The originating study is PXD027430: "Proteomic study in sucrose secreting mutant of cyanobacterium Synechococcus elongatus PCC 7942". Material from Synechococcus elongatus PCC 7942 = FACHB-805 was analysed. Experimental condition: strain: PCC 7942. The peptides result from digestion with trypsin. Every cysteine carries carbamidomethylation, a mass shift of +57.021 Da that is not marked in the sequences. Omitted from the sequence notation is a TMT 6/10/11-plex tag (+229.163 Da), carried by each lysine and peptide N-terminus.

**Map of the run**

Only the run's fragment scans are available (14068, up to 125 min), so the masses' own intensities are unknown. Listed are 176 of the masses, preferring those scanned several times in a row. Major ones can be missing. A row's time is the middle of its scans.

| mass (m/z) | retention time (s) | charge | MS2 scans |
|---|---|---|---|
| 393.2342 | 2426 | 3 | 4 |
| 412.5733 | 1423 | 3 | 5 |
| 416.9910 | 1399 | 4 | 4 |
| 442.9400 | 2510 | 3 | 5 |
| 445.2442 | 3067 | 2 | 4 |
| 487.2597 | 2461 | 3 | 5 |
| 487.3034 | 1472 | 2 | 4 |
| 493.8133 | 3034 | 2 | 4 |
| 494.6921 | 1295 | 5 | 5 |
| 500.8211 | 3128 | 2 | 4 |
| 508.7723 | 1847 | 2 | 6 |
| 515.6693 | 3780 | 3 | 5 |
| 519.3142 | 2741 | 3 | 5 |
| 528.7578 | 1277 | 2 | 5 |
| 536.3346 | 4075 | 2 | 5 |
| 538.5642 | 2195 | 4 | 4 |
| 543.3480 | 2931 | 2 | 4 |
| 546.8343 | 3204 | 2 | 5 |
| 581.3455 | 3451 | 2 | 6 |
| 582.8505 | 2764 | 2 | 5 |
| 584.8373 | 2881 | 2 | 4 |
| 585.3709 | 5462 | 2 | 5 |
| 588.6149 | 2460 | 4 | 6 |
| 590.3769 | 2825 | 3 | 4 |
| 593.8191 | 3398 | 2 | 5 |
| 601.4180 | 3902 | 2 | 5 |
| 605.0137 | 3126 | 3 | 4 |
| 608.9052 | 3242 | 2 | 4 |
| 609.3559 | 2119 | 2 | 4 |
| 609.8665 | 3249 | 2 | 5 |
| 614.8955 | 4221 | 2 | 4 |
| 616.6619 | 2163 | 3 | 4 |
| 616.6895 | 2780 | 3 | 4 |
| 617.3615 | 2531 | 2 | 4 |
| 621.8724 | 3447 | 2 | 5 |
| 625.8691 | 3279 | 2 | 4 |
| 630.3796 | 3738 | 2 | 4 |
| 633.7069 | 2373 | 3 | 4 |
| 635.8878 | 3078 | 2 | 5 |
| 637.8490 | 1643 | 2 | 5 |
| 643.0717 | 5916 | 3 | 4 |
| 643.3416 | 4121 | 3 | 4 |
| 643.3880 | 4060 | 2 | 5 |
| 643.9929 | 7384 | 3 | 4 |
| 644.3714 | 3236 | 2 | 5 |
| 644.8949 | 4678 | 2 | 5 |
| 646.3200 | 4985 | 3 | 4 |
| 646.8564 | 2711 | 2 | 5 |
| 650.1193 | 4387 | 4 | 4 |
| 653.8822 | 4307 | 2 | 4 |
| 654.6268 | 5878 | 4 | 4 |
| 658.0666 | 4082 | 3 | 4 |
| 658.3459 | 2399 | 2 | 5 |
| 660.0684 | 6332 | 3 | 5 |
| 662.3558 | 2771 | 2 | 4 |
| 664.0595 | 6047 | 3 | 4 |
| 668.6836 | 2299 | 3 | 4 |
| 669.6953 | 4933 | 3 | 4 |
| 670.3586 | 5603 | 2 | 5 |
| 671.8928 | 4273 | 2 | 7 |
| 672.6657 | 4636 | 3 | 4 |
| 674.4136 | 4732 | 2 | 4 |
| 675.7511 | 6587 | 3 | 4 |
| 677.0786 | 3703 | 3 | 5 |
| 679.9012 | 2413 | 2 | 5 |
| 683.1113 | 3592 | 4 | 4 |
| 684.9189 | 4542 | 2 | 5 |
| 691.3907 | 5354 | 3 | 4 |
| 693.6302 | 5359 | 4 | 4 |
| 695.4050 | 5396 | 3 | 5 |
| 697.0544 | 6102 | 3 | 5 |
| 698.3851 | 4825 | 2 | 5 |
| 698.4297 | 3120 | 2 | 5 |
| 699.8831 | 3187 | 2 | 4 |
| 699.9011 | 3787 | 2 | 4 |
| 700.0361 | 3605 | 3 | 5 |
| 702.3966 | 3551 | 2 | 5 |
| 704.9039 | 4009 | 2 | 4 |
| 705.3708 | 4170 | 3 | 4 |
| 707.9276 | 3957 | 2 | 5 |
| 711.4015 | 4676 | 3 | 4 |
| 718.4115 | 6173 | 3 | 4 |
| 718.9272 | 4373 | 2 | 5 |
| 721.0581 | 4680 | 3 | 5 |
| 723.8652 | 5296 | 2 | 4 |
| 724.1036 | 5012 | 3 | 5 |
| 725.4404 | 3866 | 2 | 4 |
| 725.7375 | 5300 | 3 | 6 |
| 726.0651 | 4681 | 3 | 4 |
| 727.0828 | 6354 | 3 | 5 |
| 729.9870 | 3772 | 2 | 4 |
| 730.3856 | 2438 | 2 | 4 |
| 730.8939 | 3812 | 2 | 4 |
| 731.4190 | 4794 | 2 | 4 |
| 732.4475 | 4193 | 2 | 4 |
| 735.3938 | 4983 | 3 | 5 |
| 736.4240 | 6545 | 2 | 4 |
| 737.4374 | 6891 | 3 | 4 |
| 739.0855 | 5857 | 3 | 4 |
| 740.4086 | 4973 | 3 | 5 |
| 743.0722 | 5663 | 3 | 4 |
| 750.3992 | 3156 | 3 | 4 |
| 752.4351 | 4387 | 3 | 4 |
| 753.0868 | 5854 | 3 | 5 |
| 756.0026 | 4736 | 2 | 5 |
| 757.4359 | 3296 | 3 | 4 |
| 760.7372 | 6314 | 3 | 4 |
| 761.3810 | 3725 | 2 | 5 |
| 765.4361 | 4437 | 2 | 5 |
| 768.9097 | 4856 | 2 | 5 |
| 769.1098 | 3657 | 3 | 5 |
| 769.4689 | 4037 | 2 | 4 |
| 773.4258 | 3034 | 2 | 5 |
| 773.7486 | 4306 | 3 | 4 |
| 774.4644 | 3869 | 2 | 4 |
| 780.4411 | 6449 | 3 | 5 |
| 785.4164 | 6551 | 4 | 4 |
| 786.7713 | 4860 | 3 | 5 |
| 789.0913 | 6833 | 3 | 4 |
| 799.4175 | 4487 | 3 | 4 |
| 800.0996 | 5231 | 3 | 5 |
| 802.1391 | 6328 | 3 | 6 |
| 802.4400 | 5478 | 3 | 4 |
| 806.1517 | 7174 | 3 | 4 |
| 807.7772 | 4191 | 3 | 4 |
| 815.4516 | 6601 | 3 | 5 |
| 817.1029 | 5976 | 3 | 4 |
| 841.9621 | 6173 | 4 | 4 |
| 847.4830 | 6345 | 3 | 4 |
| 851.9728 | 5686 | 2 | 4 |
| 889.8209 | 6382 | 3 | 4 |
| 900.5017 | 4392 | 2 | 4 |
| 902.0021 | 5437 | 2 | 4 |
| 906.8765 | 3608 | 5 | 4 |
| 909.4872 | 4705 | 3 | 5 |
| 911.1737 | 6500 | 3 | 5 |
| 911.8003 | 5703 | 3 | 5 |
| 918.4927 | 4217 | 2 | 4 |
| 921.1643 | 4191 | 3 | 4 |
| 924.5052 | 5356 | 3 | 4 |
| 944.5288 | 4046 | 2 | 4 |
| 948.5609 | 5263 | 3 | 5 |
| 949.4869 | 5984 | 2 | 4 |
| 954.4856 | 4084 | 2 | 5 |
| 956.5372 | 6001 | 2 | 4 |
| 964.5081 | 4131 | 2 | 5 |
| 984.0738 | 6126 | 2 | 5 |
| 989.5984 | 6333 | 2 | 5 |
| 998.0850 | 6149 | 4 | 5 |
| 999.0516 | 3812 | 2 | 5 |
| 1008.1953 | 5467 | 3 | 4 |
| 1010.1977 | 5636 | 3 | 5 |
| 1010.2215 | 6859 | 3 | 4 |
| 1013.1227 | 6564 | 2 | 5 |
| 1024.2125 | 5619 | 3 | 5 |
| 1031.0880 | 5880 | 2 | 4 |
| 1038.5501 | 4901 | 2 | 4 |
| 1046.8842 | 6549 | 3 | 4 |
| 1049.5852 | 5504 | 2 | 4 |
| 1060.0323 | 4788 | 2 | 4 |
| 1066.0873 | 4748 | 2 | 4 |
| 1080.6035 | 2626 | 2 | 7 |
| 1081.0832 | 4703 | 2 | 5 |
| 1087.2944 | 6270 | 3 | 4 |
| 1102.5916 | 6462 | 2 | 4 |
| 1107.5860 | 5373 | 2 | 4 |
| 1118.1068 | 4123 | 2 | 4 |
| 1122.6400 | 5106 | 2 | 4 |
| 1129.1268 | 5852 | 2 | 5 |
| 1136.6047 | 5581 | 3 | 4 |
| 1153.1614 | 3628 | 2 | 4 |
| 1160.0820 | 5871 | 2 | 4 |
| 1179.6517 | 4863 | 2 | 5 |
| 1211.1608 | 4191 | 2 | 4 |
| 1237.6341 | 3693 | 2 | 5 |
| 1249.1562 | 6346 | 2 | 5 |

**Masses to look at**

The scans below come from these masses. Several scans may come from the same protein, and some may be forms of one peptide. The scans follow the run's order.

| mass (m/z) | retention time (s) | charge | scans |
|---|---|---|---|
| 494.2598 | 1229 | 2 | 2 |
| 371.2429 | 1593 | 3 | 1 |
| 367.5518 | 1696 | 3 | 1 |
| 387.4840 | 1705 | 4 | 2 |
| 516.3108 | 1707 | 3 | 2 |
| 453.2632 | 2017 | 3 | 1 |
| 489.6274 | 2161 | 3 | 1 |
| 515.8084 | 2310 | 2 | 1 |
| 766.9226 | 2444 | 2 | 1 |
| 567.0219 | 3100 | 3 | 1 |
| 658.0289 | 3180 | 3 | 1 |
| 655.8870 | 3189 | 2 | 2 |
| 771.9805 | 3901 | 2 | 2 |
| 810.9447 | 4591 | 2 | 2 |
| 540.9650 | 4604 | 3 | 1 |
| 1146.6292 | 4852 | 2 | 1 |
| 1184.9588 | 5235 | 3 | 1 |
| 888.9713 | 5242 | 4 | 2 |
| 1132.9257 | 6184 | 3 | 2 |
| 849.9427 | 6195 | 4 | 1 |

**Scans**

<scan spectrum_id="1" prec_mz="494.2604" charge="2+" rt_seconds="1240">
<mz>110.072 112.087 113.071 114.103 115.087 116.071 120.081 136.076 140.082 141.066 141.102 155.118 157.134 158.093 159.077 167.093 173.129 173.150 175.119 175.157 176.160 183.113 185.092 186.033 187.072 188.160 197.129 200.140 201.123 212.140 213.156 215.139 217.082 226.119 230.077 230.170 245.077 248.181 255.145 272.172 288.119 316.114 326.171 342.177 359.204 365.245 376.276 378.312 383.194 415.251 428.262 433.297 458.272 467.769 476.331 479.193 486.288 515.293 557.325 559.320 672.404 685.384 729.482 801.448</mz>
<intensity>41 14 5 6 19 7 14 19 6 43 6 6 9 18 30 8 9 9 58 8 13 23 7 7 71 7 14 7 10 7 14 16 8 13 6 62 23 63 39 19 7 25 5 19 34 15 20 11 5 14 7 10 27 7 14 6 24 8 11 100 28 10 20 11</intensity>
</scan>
Interpreted peaks: -
Sequences that fit: unknown

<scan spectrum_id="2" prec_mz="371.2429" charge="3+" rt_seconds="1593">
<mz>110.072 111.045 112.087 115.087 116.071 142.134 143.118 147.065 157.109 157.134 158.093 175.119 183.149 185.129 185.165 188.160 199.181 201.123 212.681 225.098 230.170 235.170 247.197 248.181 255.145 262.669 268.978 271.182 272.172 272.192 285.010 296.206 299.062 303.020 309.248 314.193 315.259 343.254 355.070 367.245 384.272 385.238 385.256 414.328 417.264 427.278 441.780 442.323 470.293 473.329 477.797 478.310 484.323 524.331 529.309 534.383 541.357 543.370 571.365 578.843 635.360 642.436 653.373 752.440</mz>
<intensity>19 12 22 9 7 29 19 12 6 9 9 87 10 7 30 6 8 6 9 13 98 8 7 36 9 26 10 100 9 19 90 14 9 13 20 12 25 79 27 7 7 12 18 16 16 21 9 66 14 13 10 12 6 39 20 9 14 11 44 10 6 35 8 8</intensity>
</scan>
Interpreted peaks: 175.119 is y1 +R | 541.357 is y4 +PLR | 271.182 is y4²⁺ | 385.238 is y6²⁺ +VE | 343.254 is b1 +L | 442.323 is b2 +V | 571.365 is b3 +E | 157.109 is y1-H2O | 158.093 is y1-NH3 | 314.193 is y2-NH3 | 427.278 is y3-NH3 | 524.331 is y4-NH3 | 262.669 is y4-NH3²⁺ | 653.373 is y5-NH3 | 752.440 is y6-NH3 | 315.259 is a1 | 414.328 is a2 | 543.370 is a3 | 367.245 is int(PLR) | 112.087 is imm(R-NH3) | 230.170 is whole tag
Sequences that fit:
1) LVEPLRR: firm

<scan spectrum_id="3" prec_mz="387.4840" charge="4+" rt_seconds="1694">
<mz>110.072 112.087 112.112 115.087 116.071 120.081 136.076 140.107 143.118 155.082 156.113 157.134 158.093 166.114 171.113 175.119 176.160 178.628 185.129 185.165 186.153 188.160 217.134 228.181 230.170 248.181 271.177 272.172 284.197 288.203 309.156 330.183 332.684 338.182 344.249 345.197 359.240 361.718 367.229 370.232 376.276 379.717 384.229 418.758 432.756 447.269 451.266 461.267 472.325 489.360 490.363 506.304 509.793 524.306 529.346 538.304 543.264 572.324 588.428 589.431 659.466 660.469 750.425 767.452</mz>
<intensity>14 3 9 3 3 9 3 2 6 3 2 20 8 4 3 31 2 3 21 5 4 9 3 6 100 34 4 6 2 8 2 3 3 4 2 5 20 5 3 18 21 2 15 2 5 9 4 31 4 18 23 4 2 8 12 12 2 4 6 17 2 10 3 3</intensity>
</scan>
Interpreted peaks: 175.119 is y1 +R | 288.203 is y2 +I | 359.240 is y3 +A | 472.325 is y4 +L | 529.346 is y5 +G | 767.452 is b4 | 384.229 is b4²⁺ | 432.756 is b5²⁺ +P | 461.267 is b6²⁺ +G | 509.793 is b7²⁺ +P | 538.304 is b8²⁺ +G | 158.093 is y1-NH3 | 271.177 is y2-NH3 | 506.304 is b2-NH3 | 750.425 is b4-NH3 | 309.156 is int(PGPG) | 110.072 is imm(H) | 112.087 is imm(R-NH3) | 120.081 is imm(F) | 230.170 is whole tag
Sequences that fit:
1) RHPFPGPGLAIR: firm

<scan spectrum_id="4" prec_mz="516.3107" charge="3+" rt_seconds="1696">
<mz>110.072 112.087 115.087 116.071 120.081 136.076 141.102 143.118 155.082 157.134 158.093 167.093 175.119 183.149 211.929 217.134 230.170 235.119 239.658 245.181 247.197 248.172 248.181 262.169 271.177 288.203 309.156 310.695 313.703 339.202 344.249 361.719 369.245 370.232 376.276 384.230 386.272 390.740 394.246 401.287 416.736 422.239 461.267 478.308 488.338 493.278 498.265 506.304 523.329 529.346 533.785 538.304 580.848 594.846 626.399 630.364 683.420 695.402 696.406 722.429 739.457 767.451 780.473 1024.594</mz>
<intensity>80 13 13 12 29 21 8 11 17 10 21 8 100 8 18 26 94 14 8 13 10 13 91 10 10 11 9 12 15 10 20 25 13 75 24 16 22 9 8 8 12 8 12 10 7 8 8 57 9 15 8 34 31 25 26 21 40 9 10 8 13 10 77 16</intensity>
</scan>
The same neutral mass as scan 3, in a different charge state and at about the same time. Shared peaks include that scan's b4, b4²⁺, b6²⁺, b8²⁺, y1, y2 and y5.
Interpreted peaks: 175.119 is y1 +R | 288.203 is y2 +I | 529.346 is y5 +GLA | 626.399 is y6 +P | 313.703 is y6²⁺ | 683.420 is y7 +G | 780.473 is y8 +P | 390.740 is y8²⁺ | 1024.594 is y10 +PF | 386.272 is b1 +R | 523.329 is b2 +H | 262.169 is b2²⁺ | 310.695 is b3²⁺ +P | 767.451 is b4 +F | 384.230 is b4²⁺ | 461.267 is b6²⁺ +PG | 538.304 is b8²⁺ +PG | 594.846 is b9²⁺ +L | 630.364 is b10²⁺ +A | 158.093 is y1-NH3 | 271.177 is y2-NH3 | 506.304 is b2-NH3 | 739.457 is a4 | 155.082 is int(PG) | 235.119 is int(HP) | 309.156 is int(PGPG) | 339.202 is int(PGLA) | 422.239 is int(PGPGL) | 493.278 is int(PGPGLA) | 110.072 is imm(H) | 112.087 is imm(R-NH3) | 120.081 is imm(F) | 230.170 is whole tag
Sequences that fit:
1) RHPFPGPGLAIR: firm

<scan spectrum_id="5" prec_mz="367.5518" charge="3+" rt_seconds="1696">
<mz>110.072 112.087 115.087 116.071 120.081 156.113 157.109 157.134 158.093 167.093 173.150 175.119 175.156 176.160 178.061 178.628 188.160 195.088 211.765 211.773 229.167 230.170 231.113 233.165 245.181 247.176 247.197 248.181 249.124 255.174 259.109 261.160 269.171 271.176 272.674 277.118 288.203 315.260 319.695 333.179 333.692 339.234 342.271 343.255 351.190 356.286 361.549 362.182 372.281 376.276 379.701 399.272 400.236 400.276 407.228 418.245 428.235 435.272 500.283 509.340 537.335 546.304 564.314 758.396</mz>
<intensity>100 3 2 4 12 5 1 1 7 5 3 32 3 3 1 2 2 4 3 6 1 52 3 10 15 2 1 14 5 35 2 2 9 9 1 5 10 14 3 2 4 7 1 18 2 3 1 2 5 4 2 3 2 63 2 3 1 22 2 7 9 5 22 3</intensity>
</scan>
Interpreted peaks: 175.119 is y1 +R | 288.203 is y2 +I | 435.272 is y3 +F | 564.314 is y4 +E | 351.190 is y5²⁺ +H | 758.396 is y6 +G | 379.701 is y6²⁺ | 343.255 is b1 +I | 400.276 is b2 +G | 537.335 is b3 +H | 269.171 is b3²⁺ | 333.692 is b4²⁺ +E | 407.228 is b5²⁺ +F | 157.109 is y1-H2O | 158.093 is y1-NH3 | 271.176 is y2-NH3 | 418.245 is y3-NH3 | 546.304 is y4-H2O | 315.260 is a1 | 372.281 is a2 | 509.340 is a3 | 361.549 is prec-H2O³⁺ | 167.093 is int(GH-CO) | 195.088 is int(GH) | 233.165 is int(FI-CO) | 249.124 is int(EF-CO) | 259.109 is int(EF-H2O) | 261.160 is int(FI) | 277.118 is int(EF) | 110.072 is imm(H) | 112.087 is imm(R-NH3) | 120.081 is imm(F) | 230.170 is whole tag
Sequences that fit:
1) IGHEFIR: firm

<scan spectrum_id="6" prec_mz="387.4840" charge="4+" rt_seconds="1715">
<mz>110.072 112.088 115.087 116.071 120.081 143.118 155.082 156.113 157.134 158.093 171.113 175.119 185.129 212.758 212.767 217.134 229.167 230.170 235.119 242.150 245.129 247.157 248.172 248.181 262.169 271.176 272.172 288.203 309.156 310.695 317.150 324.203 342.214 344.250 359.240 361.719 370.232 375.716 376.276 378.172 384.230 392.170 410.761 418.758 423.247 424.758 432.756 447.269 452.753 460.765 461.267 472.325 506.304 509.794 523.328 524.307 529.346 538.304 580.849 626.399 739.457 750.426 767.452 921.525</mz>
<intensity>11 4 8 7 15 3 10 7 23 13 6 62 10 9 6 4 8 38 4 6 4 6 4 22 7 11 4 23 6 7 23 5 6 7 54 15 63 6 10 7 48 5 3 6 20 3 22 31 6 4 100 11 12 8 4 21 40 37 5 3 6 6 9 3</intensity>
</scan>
The same precursor as scan 3 and at about the same time. Shared peaks include that scan's b6²⁺, b7²⁺, b8²⁺, y1, y2, y3, y4 and y5.
Interpreted peaks: 175.119 is y1 +R | 288.203 is y2 +I | 359.240 is y3 +A | 472.325 is y4 +L | 529.346 is y5 +G | 626.399 is y6 +P | 342.214 is y7²⁺ +G | 523.328 is b2 +RH | 262.169 is b2²⁺ | 310.695 is b3²⁺ +P | 767.452 is b4 +F | 384.230 is b4²⁺ | 432.756 is b5²⁺ +P | 921.525 is b6 +G | 461.267 is b6²⁺ | 509.794 is b7²⁺ +P | 538.304 is b8²⁺ +G | 158.093 is y1-NH3 | 271.176 is y2-NH3 | 506.304 is b2-NH3 | 750.426 is b4-NH3 | 375.716 is b4-NH3²⁺ | 452.753 is b6-NH3²⁺ | 739.457 is a4 | 143.118 is int(GL-CO) | 155.082 is int(PG) | 157.134 is int(LA-CO) | 171.113 is int(GL) | 185.129 is int(LA) | 217.134 is int(PF-CO) | 235.119 is int(HP) | 242.150 is int(GLA) | 245.129 is int(PF) | 309.156 is int(PGPG) | 110.072 is imm(H) | 112.088 is imm(R-NH3) | 120.081 is imm(F) | 230.170 is whole tag
Sequences that fit:
1) RHPFPGPGLAIR: firm

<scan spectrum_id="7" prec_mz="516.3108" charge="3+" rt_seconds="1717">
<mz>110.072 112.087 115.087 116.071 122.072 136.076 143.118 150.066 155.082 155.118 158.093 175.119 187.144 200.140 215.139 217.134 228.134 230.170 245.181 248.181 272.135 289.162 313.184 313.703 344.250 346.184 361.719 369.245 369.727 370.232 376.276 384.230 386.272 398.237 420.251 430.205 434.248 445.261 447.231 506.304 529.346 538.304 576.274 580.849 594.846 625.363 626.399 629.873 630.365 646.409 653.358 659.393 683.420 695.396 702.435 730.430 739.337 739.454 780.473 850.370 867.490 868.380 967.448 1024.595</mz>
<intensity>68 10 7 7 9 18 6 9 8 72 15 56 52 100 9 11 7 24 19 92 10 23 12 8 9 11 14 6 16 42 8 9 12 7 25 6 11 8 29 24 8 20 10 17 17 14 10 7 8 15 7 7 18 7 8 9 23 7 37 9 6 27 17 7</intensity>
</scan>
The same precursor as scan 4 and at about the same time. Recurring here: scan 4's b10²⁺, y1, y5, y6, y6²⁺, y7, y8 and y10.
Interpreted peaks: 175.119 is y1 +R | 529.346 is y5 | 626.399 is y6 +P | 313.703 is y6²⁺ | 683.420 is y7 +G | 780.473 is y8 +P | 1024.595 is y10 +PF | 386.272 is b1 +R | 384.230 is b4²⁺ +HPF | 538.304 is b8²⁺ | 594.846 is b9²⁺ +L | 630.365 is b10²⁺ +A | 158.093 is y1-NH3 | 506.304 is b2-NH3 | 110.072 is imm(H) | 112.087 is imm(R-NH3) | 230.170 is whole tag
Sequences that fit:
1) RHPFPGPGLAIR: firm

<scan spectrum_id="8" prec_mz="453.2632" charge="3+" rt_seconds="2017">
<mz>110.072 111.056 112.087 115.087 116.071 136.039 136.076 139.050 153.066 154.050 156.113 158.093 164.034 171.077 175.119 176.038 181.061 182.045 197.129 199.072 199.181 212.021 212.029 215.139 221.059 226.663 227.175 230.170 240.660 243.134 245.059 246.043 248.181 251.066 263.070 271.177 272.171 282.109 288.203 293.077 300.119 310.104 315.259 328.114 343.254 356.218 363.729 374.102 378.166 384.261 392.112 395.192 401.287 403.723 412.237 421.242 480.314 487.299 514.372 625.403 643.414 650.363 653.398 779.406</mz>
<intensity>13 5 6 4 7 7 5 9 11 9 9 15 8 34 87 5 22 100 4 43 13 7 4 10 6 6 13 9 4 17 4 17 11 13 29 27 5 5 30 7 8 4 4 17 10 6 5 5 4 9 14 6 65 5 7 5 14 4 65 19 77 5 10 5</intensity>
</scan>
Interpreted peaks: 175.119 is y1 +R | 487.299 is y4 +IQA | 650.363 is y5 +Y | 779.406 is y6 +E | 343.254 is b1 +I | 480.314 is b2 +H | 240.660 is b2²⁺ | 158.093 is y1-NH3 | 315.259 is a1 | 110.072 is imm(H) | 112.087 is imm(R-NH3) | 136.076 is imm(Y) | 230.170 is whole tag
Sequences that fit:
1) IHVEYIQAR: firm

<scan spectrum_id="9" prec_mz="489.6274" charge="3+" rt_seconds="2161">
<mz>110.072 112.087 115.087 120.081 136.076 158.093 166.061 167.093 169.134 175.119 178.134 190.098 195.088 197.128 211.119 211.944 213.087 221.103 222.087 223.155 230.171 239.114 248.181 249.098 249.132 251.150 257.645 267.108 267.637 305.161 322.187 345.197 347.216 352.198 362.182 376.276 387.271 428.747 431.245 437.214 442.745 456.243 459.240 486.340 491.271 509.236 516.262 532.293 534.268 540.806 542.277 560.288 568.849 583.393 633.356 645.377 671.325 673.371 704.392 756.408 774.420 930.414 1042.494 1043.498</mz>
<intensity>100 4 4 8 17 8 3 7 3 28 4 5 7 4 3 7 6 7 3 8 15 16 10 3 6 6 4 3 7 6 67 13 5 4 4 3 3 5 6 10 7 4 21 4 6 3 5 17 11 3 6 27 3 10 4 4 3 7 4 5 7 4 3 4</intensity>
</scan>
Interpreted peaks: 175.119 is y1 +R | 387.271 is y3 +VL | 486.340 is y4 +V | 583.393 is y5 +P | 442.745 is b5²⁺ | 491.271 is b6²⁺ +P | 540.806 is b7²⁺ +V | 158.093 is y1-NH3 | 633.356 is b3-NH3 | 704.392 is b4-NH3 | 532.293 is b7-NH3²⁺ | 112.087 is imm(R-NH3) | 136.076 is imm(Y) | 230.171 is whole tag
Sequences that fit:
1) RTYAYPVVLR: good
Apparently also in the isolation window: DNTITHLEEHPDFR, 4+, precursor 489.00. Ions: 322.187 is y2 | 437.214 is y3 | 459.240 is b2 | 534.268 is y4 | 560.288 is b3 | 671.325 is y5 | 673.371 is b4 | 774.420 is b5 | 1042.494 is y8

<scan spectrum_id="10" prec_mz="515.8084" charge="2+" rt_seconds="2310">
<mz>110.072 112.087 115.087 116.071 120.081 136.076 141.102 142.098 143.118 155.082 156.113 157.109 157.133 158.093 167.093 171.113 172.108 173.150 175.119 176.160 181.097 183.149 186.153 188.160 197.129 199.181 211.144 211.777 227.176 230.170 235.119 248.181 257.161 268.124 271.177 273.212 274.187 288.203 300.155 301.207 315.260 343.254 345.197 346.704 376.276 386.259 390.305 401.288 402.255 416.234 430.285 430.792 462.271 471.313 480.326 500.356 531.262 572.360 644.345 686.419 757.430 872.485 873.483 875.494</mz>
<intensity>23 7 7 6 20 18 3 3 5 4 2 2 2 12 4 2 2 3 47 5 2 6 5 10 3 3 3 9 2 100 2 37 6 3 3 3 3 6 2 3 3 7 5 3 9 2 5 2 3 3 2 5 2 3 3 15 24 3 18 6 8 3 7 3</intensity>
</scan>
Interpreted peaks: 175.119 is y1 +R | 274.187 is y2 +V | 500.356 is y4 +LI | 686.419 is y6 +AD | 345.197 is b1 +D | 416.234 is b2 +A | 531.262 is b3 +D | 644.345 is b4 +L | 757.430 is b5 +I | 157.109 is y1-H2O | 158.093 is y1-NH3 | 257.161 is y2-NH3 | 300.155 is int(ADL) | 112.087 is imm(R-NH3) | 230.170 is whole tag
Sequences that fit:
1) DADLIVR: firm

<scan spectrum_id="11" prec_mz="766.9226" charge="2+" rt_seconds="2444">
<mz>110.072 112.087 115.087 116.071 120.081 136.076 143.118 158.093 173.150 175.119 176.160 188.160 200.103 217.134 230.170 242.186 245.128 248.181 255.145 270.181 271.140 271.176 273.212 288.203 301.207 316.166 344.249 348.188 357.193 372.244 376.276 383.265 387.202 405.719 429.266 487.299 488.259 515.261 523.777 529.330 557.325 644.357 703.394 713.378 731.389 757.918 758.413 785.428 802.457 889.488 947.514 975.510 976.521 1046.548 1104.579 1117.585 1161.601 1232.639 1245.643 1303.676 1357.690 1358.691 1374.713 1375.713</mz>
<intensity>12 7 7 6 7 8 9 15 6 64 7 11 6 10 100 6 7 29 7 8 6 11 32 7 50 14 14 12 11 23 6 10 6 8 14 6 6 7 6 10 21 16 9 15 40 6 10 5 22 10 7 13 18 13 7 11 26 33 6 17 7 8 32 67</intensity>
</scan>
Interpreted peaks: 175.119 is y1 +R | 288.203 is y2 +L | 487.299 is y4 +AQ | 802.457 is y7 +PFA | 889.488 is y8 +S | 976.521 is y9 +S | 1104.579 is y10 +Q | 1161.601 is y11 +G | 1232.639 is y12 +A | 301.207 is b1 +A | 372.244 is b2 +A | 429.266 is b3 +G | 557.325 is b4 +Q | 644.357 is b5 +S | 731.389 is b6 +S | 975.510 is b8 +PF | 1046.548 is b9 +A | 1117.585 is b10 +A | 1245.643 is b11 +Q | 158.093 is y1-NH3 | 271.176 is y2-NH3 | 785.428 is y7-NH3 | 713.378 is b6-H2O | 273.212 is a1 | 344.249 is a2 | 529.330 is a4 | 703.394 is a6 | 947.514 is a8 | 757.918 is prec-H2O²⁺ | 758.413 is prec-NH3²⁺ | 200.103 is int(AQ) | 217.134 is int(PF-CO) | 245.128 is int(PF) | 271.140 is int(AAQ) | 316.166 is int(PFA) | 387.202 is int(PFAA) | 515.261 is int(PFAAQ) | 112.087 is imm(R-NH3) | 120.081 is imm(F) | 230.170 is whole tag
Sequences that fit:
1) AAGQSSPFAAQLR: firm

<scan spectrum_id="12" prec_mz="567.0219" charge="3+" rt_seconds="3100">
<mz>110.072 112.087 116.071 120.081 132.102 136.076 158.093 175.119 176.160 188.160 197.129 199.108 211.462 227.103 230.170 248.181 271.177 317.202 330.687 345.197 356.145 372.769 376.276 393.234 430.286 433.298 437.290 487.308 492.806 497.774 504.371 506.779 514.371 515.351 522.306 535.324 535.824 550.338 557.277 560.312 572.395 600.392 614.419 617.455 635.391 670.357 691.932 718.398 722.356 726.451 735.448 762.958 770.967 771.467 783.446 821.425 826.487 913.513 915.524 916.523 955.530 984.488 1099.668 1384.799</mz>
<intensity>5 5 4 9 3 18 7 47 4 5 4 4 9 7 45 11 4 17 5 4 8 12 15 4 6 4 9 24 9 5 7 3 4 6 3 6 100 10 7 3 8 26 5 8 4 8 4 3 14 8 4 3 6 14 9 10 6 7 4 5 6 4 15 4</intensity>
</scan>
Interpreted peaks: 175.119 is y1 +R | 372.769 is y4²⁺ +IVK | 437.290 is y5²⁺ +E | 1099.668 is y7 +PE | 550.338 is y7²⁺ | 635.391 is y9²⁺ +GL | 691.932 is y10²⁺ +L | 317.202 is b1 +S | 430.286 is b2 +L | 487.308 is b3 +G | 600.392 is b4 +L | 826.487 is b6 +PE | 955.530 is b7 +E | 158.093 is y1-NH3 | 515.351 is y2-NH3 | 614.419 is y3-NH3 | 492.806 is y6-H2O²⁺ | 572.395 is a4 | 356.145 is int(PEE) | 112.087 is imm(R-NH3) | 230.170 is whole tag
Sequences that fit:
1) SLGLPEEIVKR: firm

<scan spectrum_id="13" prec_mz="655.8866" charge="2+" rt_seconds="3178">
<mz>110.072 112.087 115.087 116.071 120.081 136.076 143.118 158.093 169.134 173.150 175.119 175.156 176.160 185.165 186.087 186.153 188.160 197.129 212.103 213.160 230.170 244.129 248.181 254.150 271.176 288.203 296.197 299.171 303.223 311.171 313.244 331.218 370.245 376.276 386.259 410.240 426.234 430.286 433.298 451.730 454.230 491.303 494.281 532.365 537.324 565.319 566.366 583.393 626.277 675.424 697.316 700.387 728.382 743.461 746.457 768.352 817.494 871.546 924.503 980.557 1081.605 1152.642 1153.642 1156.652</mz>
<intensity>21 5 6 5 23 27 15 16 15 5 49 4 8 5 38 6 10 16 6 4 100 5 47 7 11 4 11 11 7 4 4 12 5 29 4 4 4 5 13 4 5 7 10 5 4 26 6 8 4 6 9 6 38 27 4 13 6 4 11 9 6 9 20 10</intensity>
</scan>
Interpreted peaks: 175.119 is y1 +R | 288.203 is y2 +L | 583.393 is y5 +PVV | 746.457 is y6 +Y | 817.494 is y7 +A | 980.557 is y8 +Y | 331.218 is b1 +T | 494.281 is b2 +Y | 565.319 is b3 +A | 728.382 is b4 +Y | 924.503 is b6 +PV | 158.093 is y1-NH3 | 271.176 is y2-NH3 | 370.245 is y3-NH3 | 566.366 is y5-NH3 | 303.223 is a1 | 537.324 is a3 | 700.387 is a4 | 296.197 is int(PVV) | 112.087 is imm(R-NH3) | 136.076 is imm(Y) | 230.170 is whole tag
Sequences that fit:
1) TYAYPVVLR: firm

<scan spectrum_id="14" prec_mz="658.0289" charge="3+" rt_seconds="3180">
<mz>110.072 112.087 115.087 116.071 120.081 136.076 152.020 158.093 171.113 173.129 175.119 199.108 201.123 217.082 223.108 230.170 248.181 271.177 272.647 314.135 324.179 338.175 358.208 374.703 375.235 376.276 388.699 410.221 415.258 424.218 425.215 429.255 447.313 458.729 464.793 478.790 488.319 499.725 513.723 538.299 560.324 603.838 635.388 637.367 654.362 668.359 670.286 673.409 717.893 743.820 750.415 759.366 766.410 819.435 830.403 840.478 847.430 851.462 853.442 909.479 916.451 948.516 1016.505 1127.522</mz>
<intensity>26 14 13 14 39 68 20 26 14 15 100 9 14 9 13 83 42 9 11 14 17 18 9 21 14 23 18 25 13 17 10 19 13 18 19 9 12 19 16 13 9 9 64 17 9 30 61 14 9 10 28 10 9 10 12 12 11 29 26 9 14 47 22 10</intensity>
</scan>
Interpreted peaks: 175.119 is y1 +R | 425.215 is y3 +SY | 538.299 is y4 +L | 637.367 is y5 +V | 766.410 is y6 +E | 853.442 is y7 +S | 1016.505 is y8 +Y | 429.255 is b5²⁺ | 478.790 is b6²⁺ +V | 560.324 is b7²⁺ +Y | 603.838 is b8²⁺ +S | 668.359 is b9²⁺ +E | 717.893 is b10²⁺ +V | 158.093 is y1-NH3 | 374.703 is y6-H2O²⁺ | 840.478 is b5-NH3 | 112.087 is imm(R-NH3) | 136.076 is imm(Y) | 230.170 is whole tag
Sequences that fit:
1) IRETQVYSEVLSYR: firm

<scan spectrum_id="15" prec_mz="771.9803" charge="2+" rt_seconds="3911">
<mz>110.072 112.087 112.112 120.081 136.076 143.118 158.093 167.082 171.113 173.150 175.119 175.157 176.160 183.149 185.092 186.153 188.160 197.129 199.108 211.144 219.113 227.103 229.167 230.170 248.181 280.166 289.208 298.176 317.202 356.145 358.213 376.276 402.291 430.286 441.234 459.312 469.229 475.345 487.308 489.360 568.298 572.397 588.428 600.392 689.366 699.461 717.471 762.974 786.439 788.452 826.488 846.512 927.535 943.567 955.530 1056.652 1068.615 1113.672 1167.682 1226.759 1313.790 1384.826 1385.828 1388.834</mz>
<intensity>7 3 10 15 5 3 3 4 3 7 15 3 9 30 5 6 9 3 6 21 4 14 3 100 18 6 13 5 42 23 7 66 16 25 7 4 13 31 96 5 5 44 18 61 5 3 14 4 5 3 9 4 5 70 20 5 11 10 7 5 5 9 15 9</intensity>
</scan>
Relative to scan 12, the neutral mass is about 156.10 Da lighter. Shared peaks include that scan's b1, b2, b3, b4, b6 and b7. Moved by the same mass: scan 12's y7 to 943.567 (y6 here).
Interpreted peaks: 376.276 is y1 +K | 475.345 is y2 +V | 588.428 is y3 +I | 717.471 is y4 +E | 846.512 is y5 +E | 943.567 is y6 +P | 1056.652 is y7 +L | 1113.672 is y8 +G | 1226.759 is y9 +L | 317.202 is b1 +S | 430.286 is b2 +L | 487.308 is b3 +G | 600.392 is b4 +L | 826.488 is b6 +PE | 955.530 is b7 +E | 1068.615 is b8 +I | 1167.682 is b9 +V | 699.461 is y4-H2O | 289.208 is a1 | 402.291 is a2 | 459.312 is a3 | 572.397 is a4 | 927.535 is a7 | 762.974 is prec-H2O²⁺ | 143.118 is int(LG-CO) | 171.113 is int(LG) | 183.149 is int(LP-CO) | 199.108 is int(PE-CO) | 211.144 is int(LP) | 227.103 is int(PE) | 356.145 is int(PEE) | 469.229 is int(LPEE) | 568.298 is int(PEEIV) | 230.170 is whole tag
Sequences that fit:
1) SLGLPEEIVK: firm

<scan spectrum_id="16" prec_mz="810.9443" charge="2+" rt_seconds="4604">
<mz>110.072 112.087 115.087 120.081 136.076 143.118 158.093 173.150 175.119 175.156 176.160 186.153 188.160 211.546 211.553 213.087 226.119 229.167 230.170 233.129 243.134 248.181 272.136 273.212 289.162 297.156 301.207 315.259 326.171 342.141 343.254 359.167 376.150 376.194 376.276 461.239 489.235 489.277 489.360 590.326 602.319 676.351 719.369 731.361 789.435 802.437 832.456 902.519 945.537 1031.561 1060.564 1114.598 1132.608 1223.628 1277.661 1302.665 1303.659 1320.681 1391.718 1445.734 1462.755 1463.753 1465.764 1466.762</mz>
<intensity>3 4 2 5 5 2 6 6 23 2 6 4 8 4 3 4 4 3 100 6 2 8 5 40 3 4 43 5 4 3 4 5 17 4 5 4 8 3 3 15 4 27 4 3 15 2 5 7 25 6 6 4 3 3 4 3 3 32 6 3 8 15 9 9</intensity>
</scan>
Interpreted peaks: 175.119 is y1 +R | 289.162 is y2 +N | 376.194 is y3 +S | 489.277 is y4 +I | 590.326 is y5 +T | 719.369 is y6 +E | 832.456 is y7 +L | 945.537 is y8 +L | 1060.564 is y9 +D | 1223.628 is y10 +Y | 1320.681 is y11 +P | 301.207 is b1 +A | 676.351 is b4 +PYD | 789.435 is b5 +L | 902.519 is b6 +L | 1031.561 is b7 +E | 1132.608 is b8 +T | 158.093 is y1-NH3 | 272.136 is y2-NH3 | 359.167 is y3-NH3 | 1302.665 is y11-H2O | 1303.659 is y11-NH3 | 1114.598 is b8-H2O | 273.212 is a1 | 802.437 is prec-NH3²⁺ | 243.134 is int(LE) | 376.150 is int(PYD) | 489.235 is int(PYDL) | 602.319 is int(PYDLL) | 731.361 is int(PYDLLE) | 112.087 is imm(R-NH3) | 136.076 is imm(Y) | 230.170 is whole tag
Sequences that fit:
1) APYDLLETISNR: firm

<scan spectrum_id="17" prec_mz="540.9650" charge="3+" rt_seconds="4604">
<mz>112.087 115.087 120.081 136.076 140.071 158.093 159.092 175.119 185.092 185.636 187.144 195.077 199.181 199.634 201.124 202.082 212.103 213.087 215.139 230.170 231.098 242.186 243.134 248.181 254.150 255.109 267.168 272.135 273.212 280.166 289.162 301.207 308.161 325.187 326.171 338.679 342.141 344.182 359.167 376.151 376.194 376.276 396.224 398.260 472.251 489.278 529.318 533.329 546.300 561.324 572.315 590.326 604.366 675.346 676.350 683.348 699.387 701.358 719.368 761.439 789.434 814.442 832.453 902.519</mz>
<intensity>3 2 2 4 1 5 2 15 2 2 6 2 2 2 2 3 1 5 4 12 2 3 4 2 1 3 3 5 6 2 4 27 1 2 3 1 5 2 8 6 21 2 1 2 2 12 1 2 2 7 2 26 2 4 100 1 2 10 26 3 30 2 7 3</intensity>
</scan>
Same neutral mass as scan 16, at another charge and at about the same time. Shared peaks include scan 16's b6, y1, y2, y3, y4, y5, y6 and y7.
Interpreted peaks: 175.119 is y1 +R | 289.162 is y2 +N | 376.194 is y3 +S | 489.278 is y4 +I | 590.326 is y5 +T | 719.368 is y6 +E | 832.453 is y7 +L | 301.207 is b1 +A | 398.260 is b2 +P | 561.324 is b3 +Y | 676.350 is b4 +D | 789.434 is b5 +L | 902.519 is b6 +L | 158.093 is y1-NH3 | 272.135 is y2-NH3 | 359.167 is y3-NH3 | 472.251 is y4-NH3 | 572.315 is y5-H2O | 701.358 is y6-H2O | 814.442 is y7-H2O | 273.212 is a1 | 533.329 is a3 | 761.439 is a5 | 187.144 is int(TI-CO) | 201.124 is int(IS) | 202.082 is int(SN) | 213.087 is int(ET-H2O) | 215.139 is int(TI) | 231.098 is int(ET) | 243.134 is int(LE) | 326.171 is int(LET-H2O) | 344.182 is int(LET) | 376.151 is int(PYD) | 112.087 is imm(R-NH3) | 136.076 is imm(Y) | 230.170 is whole tag
Sequences that fit:
1) APYDLLETISNR: firm

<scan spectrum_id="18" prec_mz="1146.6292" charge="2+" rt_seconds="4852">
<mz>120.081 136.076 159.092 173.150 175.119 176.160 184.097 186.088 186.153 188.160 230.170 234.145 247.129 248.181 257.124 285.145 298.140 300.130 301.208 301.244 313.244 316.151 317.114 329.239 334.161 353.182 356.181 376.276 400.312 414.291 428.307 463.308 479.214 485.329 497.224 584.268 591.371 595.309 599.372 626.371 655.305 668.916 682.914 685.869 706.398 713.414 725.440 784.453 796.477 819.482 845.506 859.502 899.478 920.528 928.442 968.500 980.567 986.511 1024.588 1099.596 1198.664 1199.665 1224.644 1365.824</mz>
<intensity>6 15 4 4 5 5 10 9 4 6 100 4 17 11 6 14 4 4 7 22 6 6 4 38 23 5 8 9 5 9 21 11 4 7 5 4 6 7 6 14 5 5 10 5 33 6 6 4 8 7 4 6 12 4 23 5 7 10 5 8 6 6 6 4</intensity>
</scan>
Interpreted peaks: 928.442 is y8 | 329.239 is b1 +V | 428.307 is b2 +V | 591.371 is b3 +Y | 706.398 is b4 +D | 819.482 is b5 +I | 920.528 is b6 +T | 682.914 is b8²⁺ +SK | 301.244 is a1 | 400.312 is a2 | 353.182 is int(PPGT) | 595.309 is int(PPGTIE) | 136.076 is imm(Y) | 159.092 is imm(W) | 230.170 is whole tag
Sequences that fit:
1) VVYDITSKPPGTIEWE: good

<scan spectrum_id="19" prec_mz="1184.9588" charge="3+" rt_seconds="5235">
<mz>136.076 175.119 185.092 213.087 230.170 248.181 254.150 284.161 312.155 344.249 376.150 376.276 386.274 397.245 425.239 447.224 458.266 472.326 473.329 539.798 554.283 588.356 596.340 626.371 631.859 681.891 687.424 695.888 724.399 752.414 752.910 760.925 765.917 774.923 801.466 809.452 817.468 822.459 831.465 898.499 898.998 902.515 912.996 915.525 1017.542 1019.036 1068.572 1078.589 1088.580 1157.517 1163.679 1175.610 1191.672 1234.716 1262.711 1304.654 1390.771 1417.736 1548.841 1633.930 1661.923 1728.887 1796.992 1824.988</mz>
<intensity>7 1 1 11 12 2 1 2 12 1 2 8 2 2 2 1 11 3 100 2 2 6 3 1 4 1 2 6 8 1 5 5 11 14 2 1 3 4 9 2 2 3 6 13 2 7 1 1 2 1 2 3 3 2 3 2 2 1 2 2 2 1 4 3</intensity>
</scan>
Interpreted peaks: 376.276 is y1 +K | 473.329 is y2 +P | 588.356 is y3 +D | 687.424 is y4 +V | 801.466 is y5 +N | 902.515 is y6 +T | 1017.542 is y7 +D | 1088.580 is y8 +A | 1175.610 is y9 +S | 1304.654 is y10 +E | 1417.736 is y11 +I | 1728.887 is y14 +PDV | 386.274 is b1 +R | 915.525 is b6 | 458.266 is b6²⁺ | 1078.589 is b7 +Y | 539.798 is b7²⁺ | 1191.672 is b8 +L | 596.340 is b8²⁺ | 1262.711 is b9 +A | 631.859 is b9²⁺ | 1390.771 is b10 +Q | 695.888 is b10²⁺ | 724.399 is b11²⁺ +G | 1548.841 is b12 +T | 774.923 is b12²⁺ | 1661.923 is b13 +L | 831.465 is b13²⁺ | 1824.988 is b14 +Y | 912.996 is b14²⁺ | 1019.036 is b16²⁺ +PD | 1068.572 is b17²⁺ +V | 898.499 is b6-NH3 | 765.917 is b12-H2O²⁺ | 822.459 is b13-H2O²⁺ | 1163.679 is a8 | 1234.716 is a9 | 1633.930 is a13 | 1796.992 is a14 | 185.092 is int(PD-CO) | 213.087 is int(PD) | 312.155 is int(PDV) | 376.150 is int(YPD) | 425.239 is int(PDVI) | 554.283 is int(PDVIE) | 136.076 is imm(Y) | 230.170 is whole tag
Sequences that fit:
1) RLGPFDYLAQGTLYPDVIESADTNVDPK: firm

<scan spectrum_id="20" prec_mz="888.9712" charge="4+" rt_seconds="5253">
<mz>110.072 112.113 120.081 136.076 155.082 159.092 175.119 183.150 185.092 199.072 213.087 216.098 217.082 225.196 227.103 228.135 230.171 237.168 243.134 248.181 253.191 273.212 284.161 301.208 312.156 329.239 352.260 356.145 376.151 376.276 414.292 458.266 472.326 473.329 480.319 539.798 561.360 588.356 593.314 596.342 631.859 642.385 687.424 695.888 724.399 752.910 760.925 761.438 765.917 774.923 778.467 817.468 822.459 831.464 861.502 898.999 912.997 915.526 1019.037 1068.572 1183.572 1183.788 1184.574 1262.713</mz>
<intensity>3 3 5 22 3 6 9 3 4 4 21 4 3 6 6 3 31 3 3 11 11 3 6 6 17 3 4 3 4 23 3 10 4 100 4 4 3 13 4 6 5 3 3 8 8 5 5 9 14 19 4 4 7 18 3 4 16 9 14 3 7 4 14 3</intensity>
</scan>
The same neutral mass as scan 19, in a different charge state and at about the same time. The peaks in common include scan 19's b13²⁺, b14²⁺, b16²⁺, b17²⁺, y1, y2, y3 and y4.
Interpreted peaks: 376.276 is y1 +K | 473.329 is y2 +P | 237.168 is y2²⁺ | 588.356 is y3 +D | 687.424 is y4 +V | 915.526 is b6 | 458.266 is b6²⁺ | 539.798 is b7²⁺ +Y | 596.342 is b8²⁺ +L | 1262.713 is b9 +A | 631.859 is b9²⁺ | 695.888 is b10²⁺ +Q | 724.399 is b11²⁺ +G | 774.923 is b12²⁺ +T | 831.464 is b13²⁺ +L | 912.997 is b14²⁺ +Y | 1019.037 is b16²⁺ +PD | 1068.572 is b17²⁺ +V | 765.917 is b12-H2O²⁺ | 822.459 is b13-H2O²⁺ | 155.082 is int(GP) | 185.092 is int(PD-CO) | 199.072 is int(ES-H2O) | 213.087 is int(PD) | 216.098 is int(TN) | 217.082 is int(ES) | 243.134 is int(IE) | 312.156 is int(PDV) | 376.151 is int(YPD) | 120.081 is imm(F) | 136.076 is imm(Y) | 230.171 is whole tag
Sequences that fit:
1) RLGPFDYLAQGTLYPDVIESADTNVDPK: firm

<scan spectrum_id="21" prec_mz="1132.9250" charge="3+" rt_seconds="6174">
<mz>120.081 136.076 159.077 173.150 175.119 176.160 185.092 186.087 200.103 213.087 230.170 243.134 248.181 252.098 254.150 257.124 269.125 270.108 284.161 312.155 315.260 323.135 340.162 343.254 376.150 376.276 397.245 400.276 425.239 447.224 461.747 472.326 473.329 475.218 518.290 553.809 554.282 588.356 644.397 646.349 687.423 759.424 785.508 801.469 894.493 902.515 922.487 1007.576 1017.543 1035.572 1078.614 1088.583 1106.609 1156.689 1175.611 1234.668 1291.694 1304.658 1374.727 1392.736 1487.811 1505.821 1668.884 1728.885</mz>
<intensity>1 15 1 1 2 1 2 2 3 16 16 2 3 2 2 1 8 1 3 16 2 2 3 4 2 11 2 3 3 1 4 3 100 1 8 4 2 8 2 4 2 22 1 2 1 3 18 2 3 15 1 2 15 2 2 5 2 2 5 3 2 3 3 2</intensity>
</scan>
Relative to scan 19, the neutral mass is about 156.10 Da lighter. The peaks in common include scan 19's y4, y5, y6, y7, y8, y9, y10 and y14. Moved by the same mass: that scan's b6 to 759.424 (b5 here), b7 to 922.487 (b6 here), b8 to 1035.572 (b7 here), b9 to 1106.609 (b8 here), b10 to 1234.668 (b9 here).
Interpreted peaks: 376.276 is y1 +K | 473.329 is y2 +P | 588.356 is y3 +D | 687.423 is y4 +V | 801.469 is y5 +N | 902.515 is y6 +T | 1017.543 is y7 +D | 1088.583 is y8 +A | 1175.611 is y9 +S | 1304.658 is y10 +E | 1728.885 is y14 | 343.254 is b1 +L | 400.276 is b2 +G | 644.397 is b4 +PF | 759.424 is b5 +D | 922.487 is b6 +Y | 1035.572 is b7 +L | 1106.609 is b8 +A | 1234.668 is b9 +Q | 1291.694 is b10 +G | 1392.736 is b11 +T | 1505.821 is b12 +L | 1668.884 is b13 +Y | 1374.727 is b11-H2O | 1487.811 is b12-H2O | 315.260 is a1 | 894.493 is a6 | 1007.576 is a7 | 1078.614 is a8 | 159.077 is int(GT) | 185.092 is int(PD-CO) | 186.087 is int(QG) | 200.103 is int(AQ) | 213.087 is int(PD) | 243.134 is int(IE) | 257.124 is int(AQG) | 312.155 is int(PDV) | 376.150 is int(YPD) | 425.239 is int(PDVI) | 475.218 is int(YPDV) | 554.282 is int(PDVIE) | 120.081 is imm(F) | 136.076 is imm(Y) | 230.170 is whole tag
Sequences that fit:
1) LGPFDYLAQGTLYPDVIESADTNVDPK: firm

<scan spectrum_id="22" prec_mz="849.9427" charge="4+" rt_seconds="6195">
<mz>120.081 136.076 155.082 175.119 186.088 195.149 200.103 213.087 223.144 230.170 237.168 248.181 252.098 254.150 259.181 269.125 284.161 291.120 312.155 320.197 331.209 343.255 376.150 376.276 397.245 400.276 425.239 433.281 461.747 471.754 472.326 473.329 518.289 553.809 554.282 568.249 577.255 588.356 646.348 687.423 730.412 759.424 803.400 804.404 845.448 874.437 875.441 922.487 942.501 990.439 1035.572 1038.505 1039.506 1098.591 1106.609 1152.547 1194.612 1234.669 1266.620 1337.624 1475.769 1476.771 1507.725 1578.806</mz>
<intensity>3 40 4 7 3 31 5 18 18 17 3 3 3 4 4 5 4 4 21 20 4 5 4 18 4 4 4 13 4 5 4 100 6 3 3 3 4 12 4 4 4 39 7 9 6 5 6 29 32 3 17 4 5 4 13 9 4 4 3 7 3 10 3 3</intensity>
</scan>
Same neutral mass as scan 21, at another charge and at about the same time. Shared peaks include that scan's b6, b7, b8, b9, y1, y2, y3 and y4.
Interpreted peaks: 376.276 is y1 +K | 473.329 is y2 +P | 237.168 is y2²⁺ | 588.356 is y3 +D | 687.423 is y4 +V | 343.255 is b1 +L | 400.276 is b2 +G | 759.424 is b5 +PFD | 922.487 is b6 +Y | 1035.572 is b7 +L | 1106.609 is b8 +A | 1234.669 is b9 +Q | 845.448 is prec-H2O⁴⁺ | 155.082 is int(GP) | 186.088 is int(QG) | 200.103 is int(AQ) | 213.087 is int(PD) | 312.155 is int(PDV) | 376.150 is int(YPD) | 425.239 is int(PDVI) | 554.282 is int(PDVIE) | 120.081 is imm(F) | 136.076 is imm(Y) | 230.170 is whole tag
Sequences that fit:
1) LGPFDYLAQGTLYPDVIESADTNVDPK: good

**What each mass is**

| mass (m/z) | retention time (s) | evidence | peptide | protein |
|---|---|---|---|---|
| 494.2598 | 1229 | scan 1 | unknown | - |
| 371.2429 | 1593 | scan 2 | LVEPLRR | guaA |
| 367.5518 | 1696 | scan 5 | IGHEFIR | guaA |
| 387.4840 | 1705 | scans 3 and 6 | RHPFPGPGLAIR | guaA |
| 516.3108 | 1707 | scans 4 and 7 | RHPFPGPGLAIR | guaA |
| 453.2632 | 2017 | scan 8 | IHVEYIQAR | guaA |
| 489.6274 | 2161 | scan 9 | RTYAYPVVLR | guaA |
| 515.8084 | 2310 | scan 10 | DADLIVR | guaA |
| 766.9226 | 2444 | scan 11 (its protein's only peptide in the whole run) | AAGQSSPFAAQLR | hemD (rests on one peptide) |
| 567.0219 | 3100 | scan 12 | SLGLPEEIVKR | guaA |
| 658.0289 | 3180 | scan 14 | IRETQVYSEVLSYR | guaA |
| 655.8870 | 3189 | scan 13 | TYAYPVVLR | guaA |
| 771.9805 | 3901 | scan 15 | SLGLPEEIVK | guaA |
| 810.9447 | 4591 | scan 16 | APYDLLETISNR | guaA |
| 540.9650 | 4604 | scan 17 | APYDLLETISNR | guaA |
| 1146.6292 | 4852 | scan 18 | VVYDITSKPPGTIEWE | guaA |
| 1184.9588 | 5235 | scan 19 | RLGPFDYLAQGTLYPDVIESADTNVDPK | guaA |
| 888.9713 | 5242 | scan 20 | RLGPFDYLAQGTLYPDVIESADTNVDPK | guaA |
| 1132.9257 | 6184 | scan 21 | LGPFDYLAQGTLYPDVIESADTNVDPK | guaA |
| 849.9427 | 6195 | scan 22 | LGPFDYLAQGTLYPDVIESADTNVDPK | guaA |

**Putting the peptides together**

- Scans 2, 3, 4, 5, 6, 7, 8, 9, 10, 12, 13, 14, 15, 16, 17, 18, 19, 20, 21 and 22: 14 peptides of GMP synthase [glutamine-hydrolyzing] (guaA, Q5N2F8). These scans cover residues 38-51, 286-294, 314-320, 328-355, 381-387, 399-420, 435-441, 473-482, 497-508 and 519-534 of its 534 residues.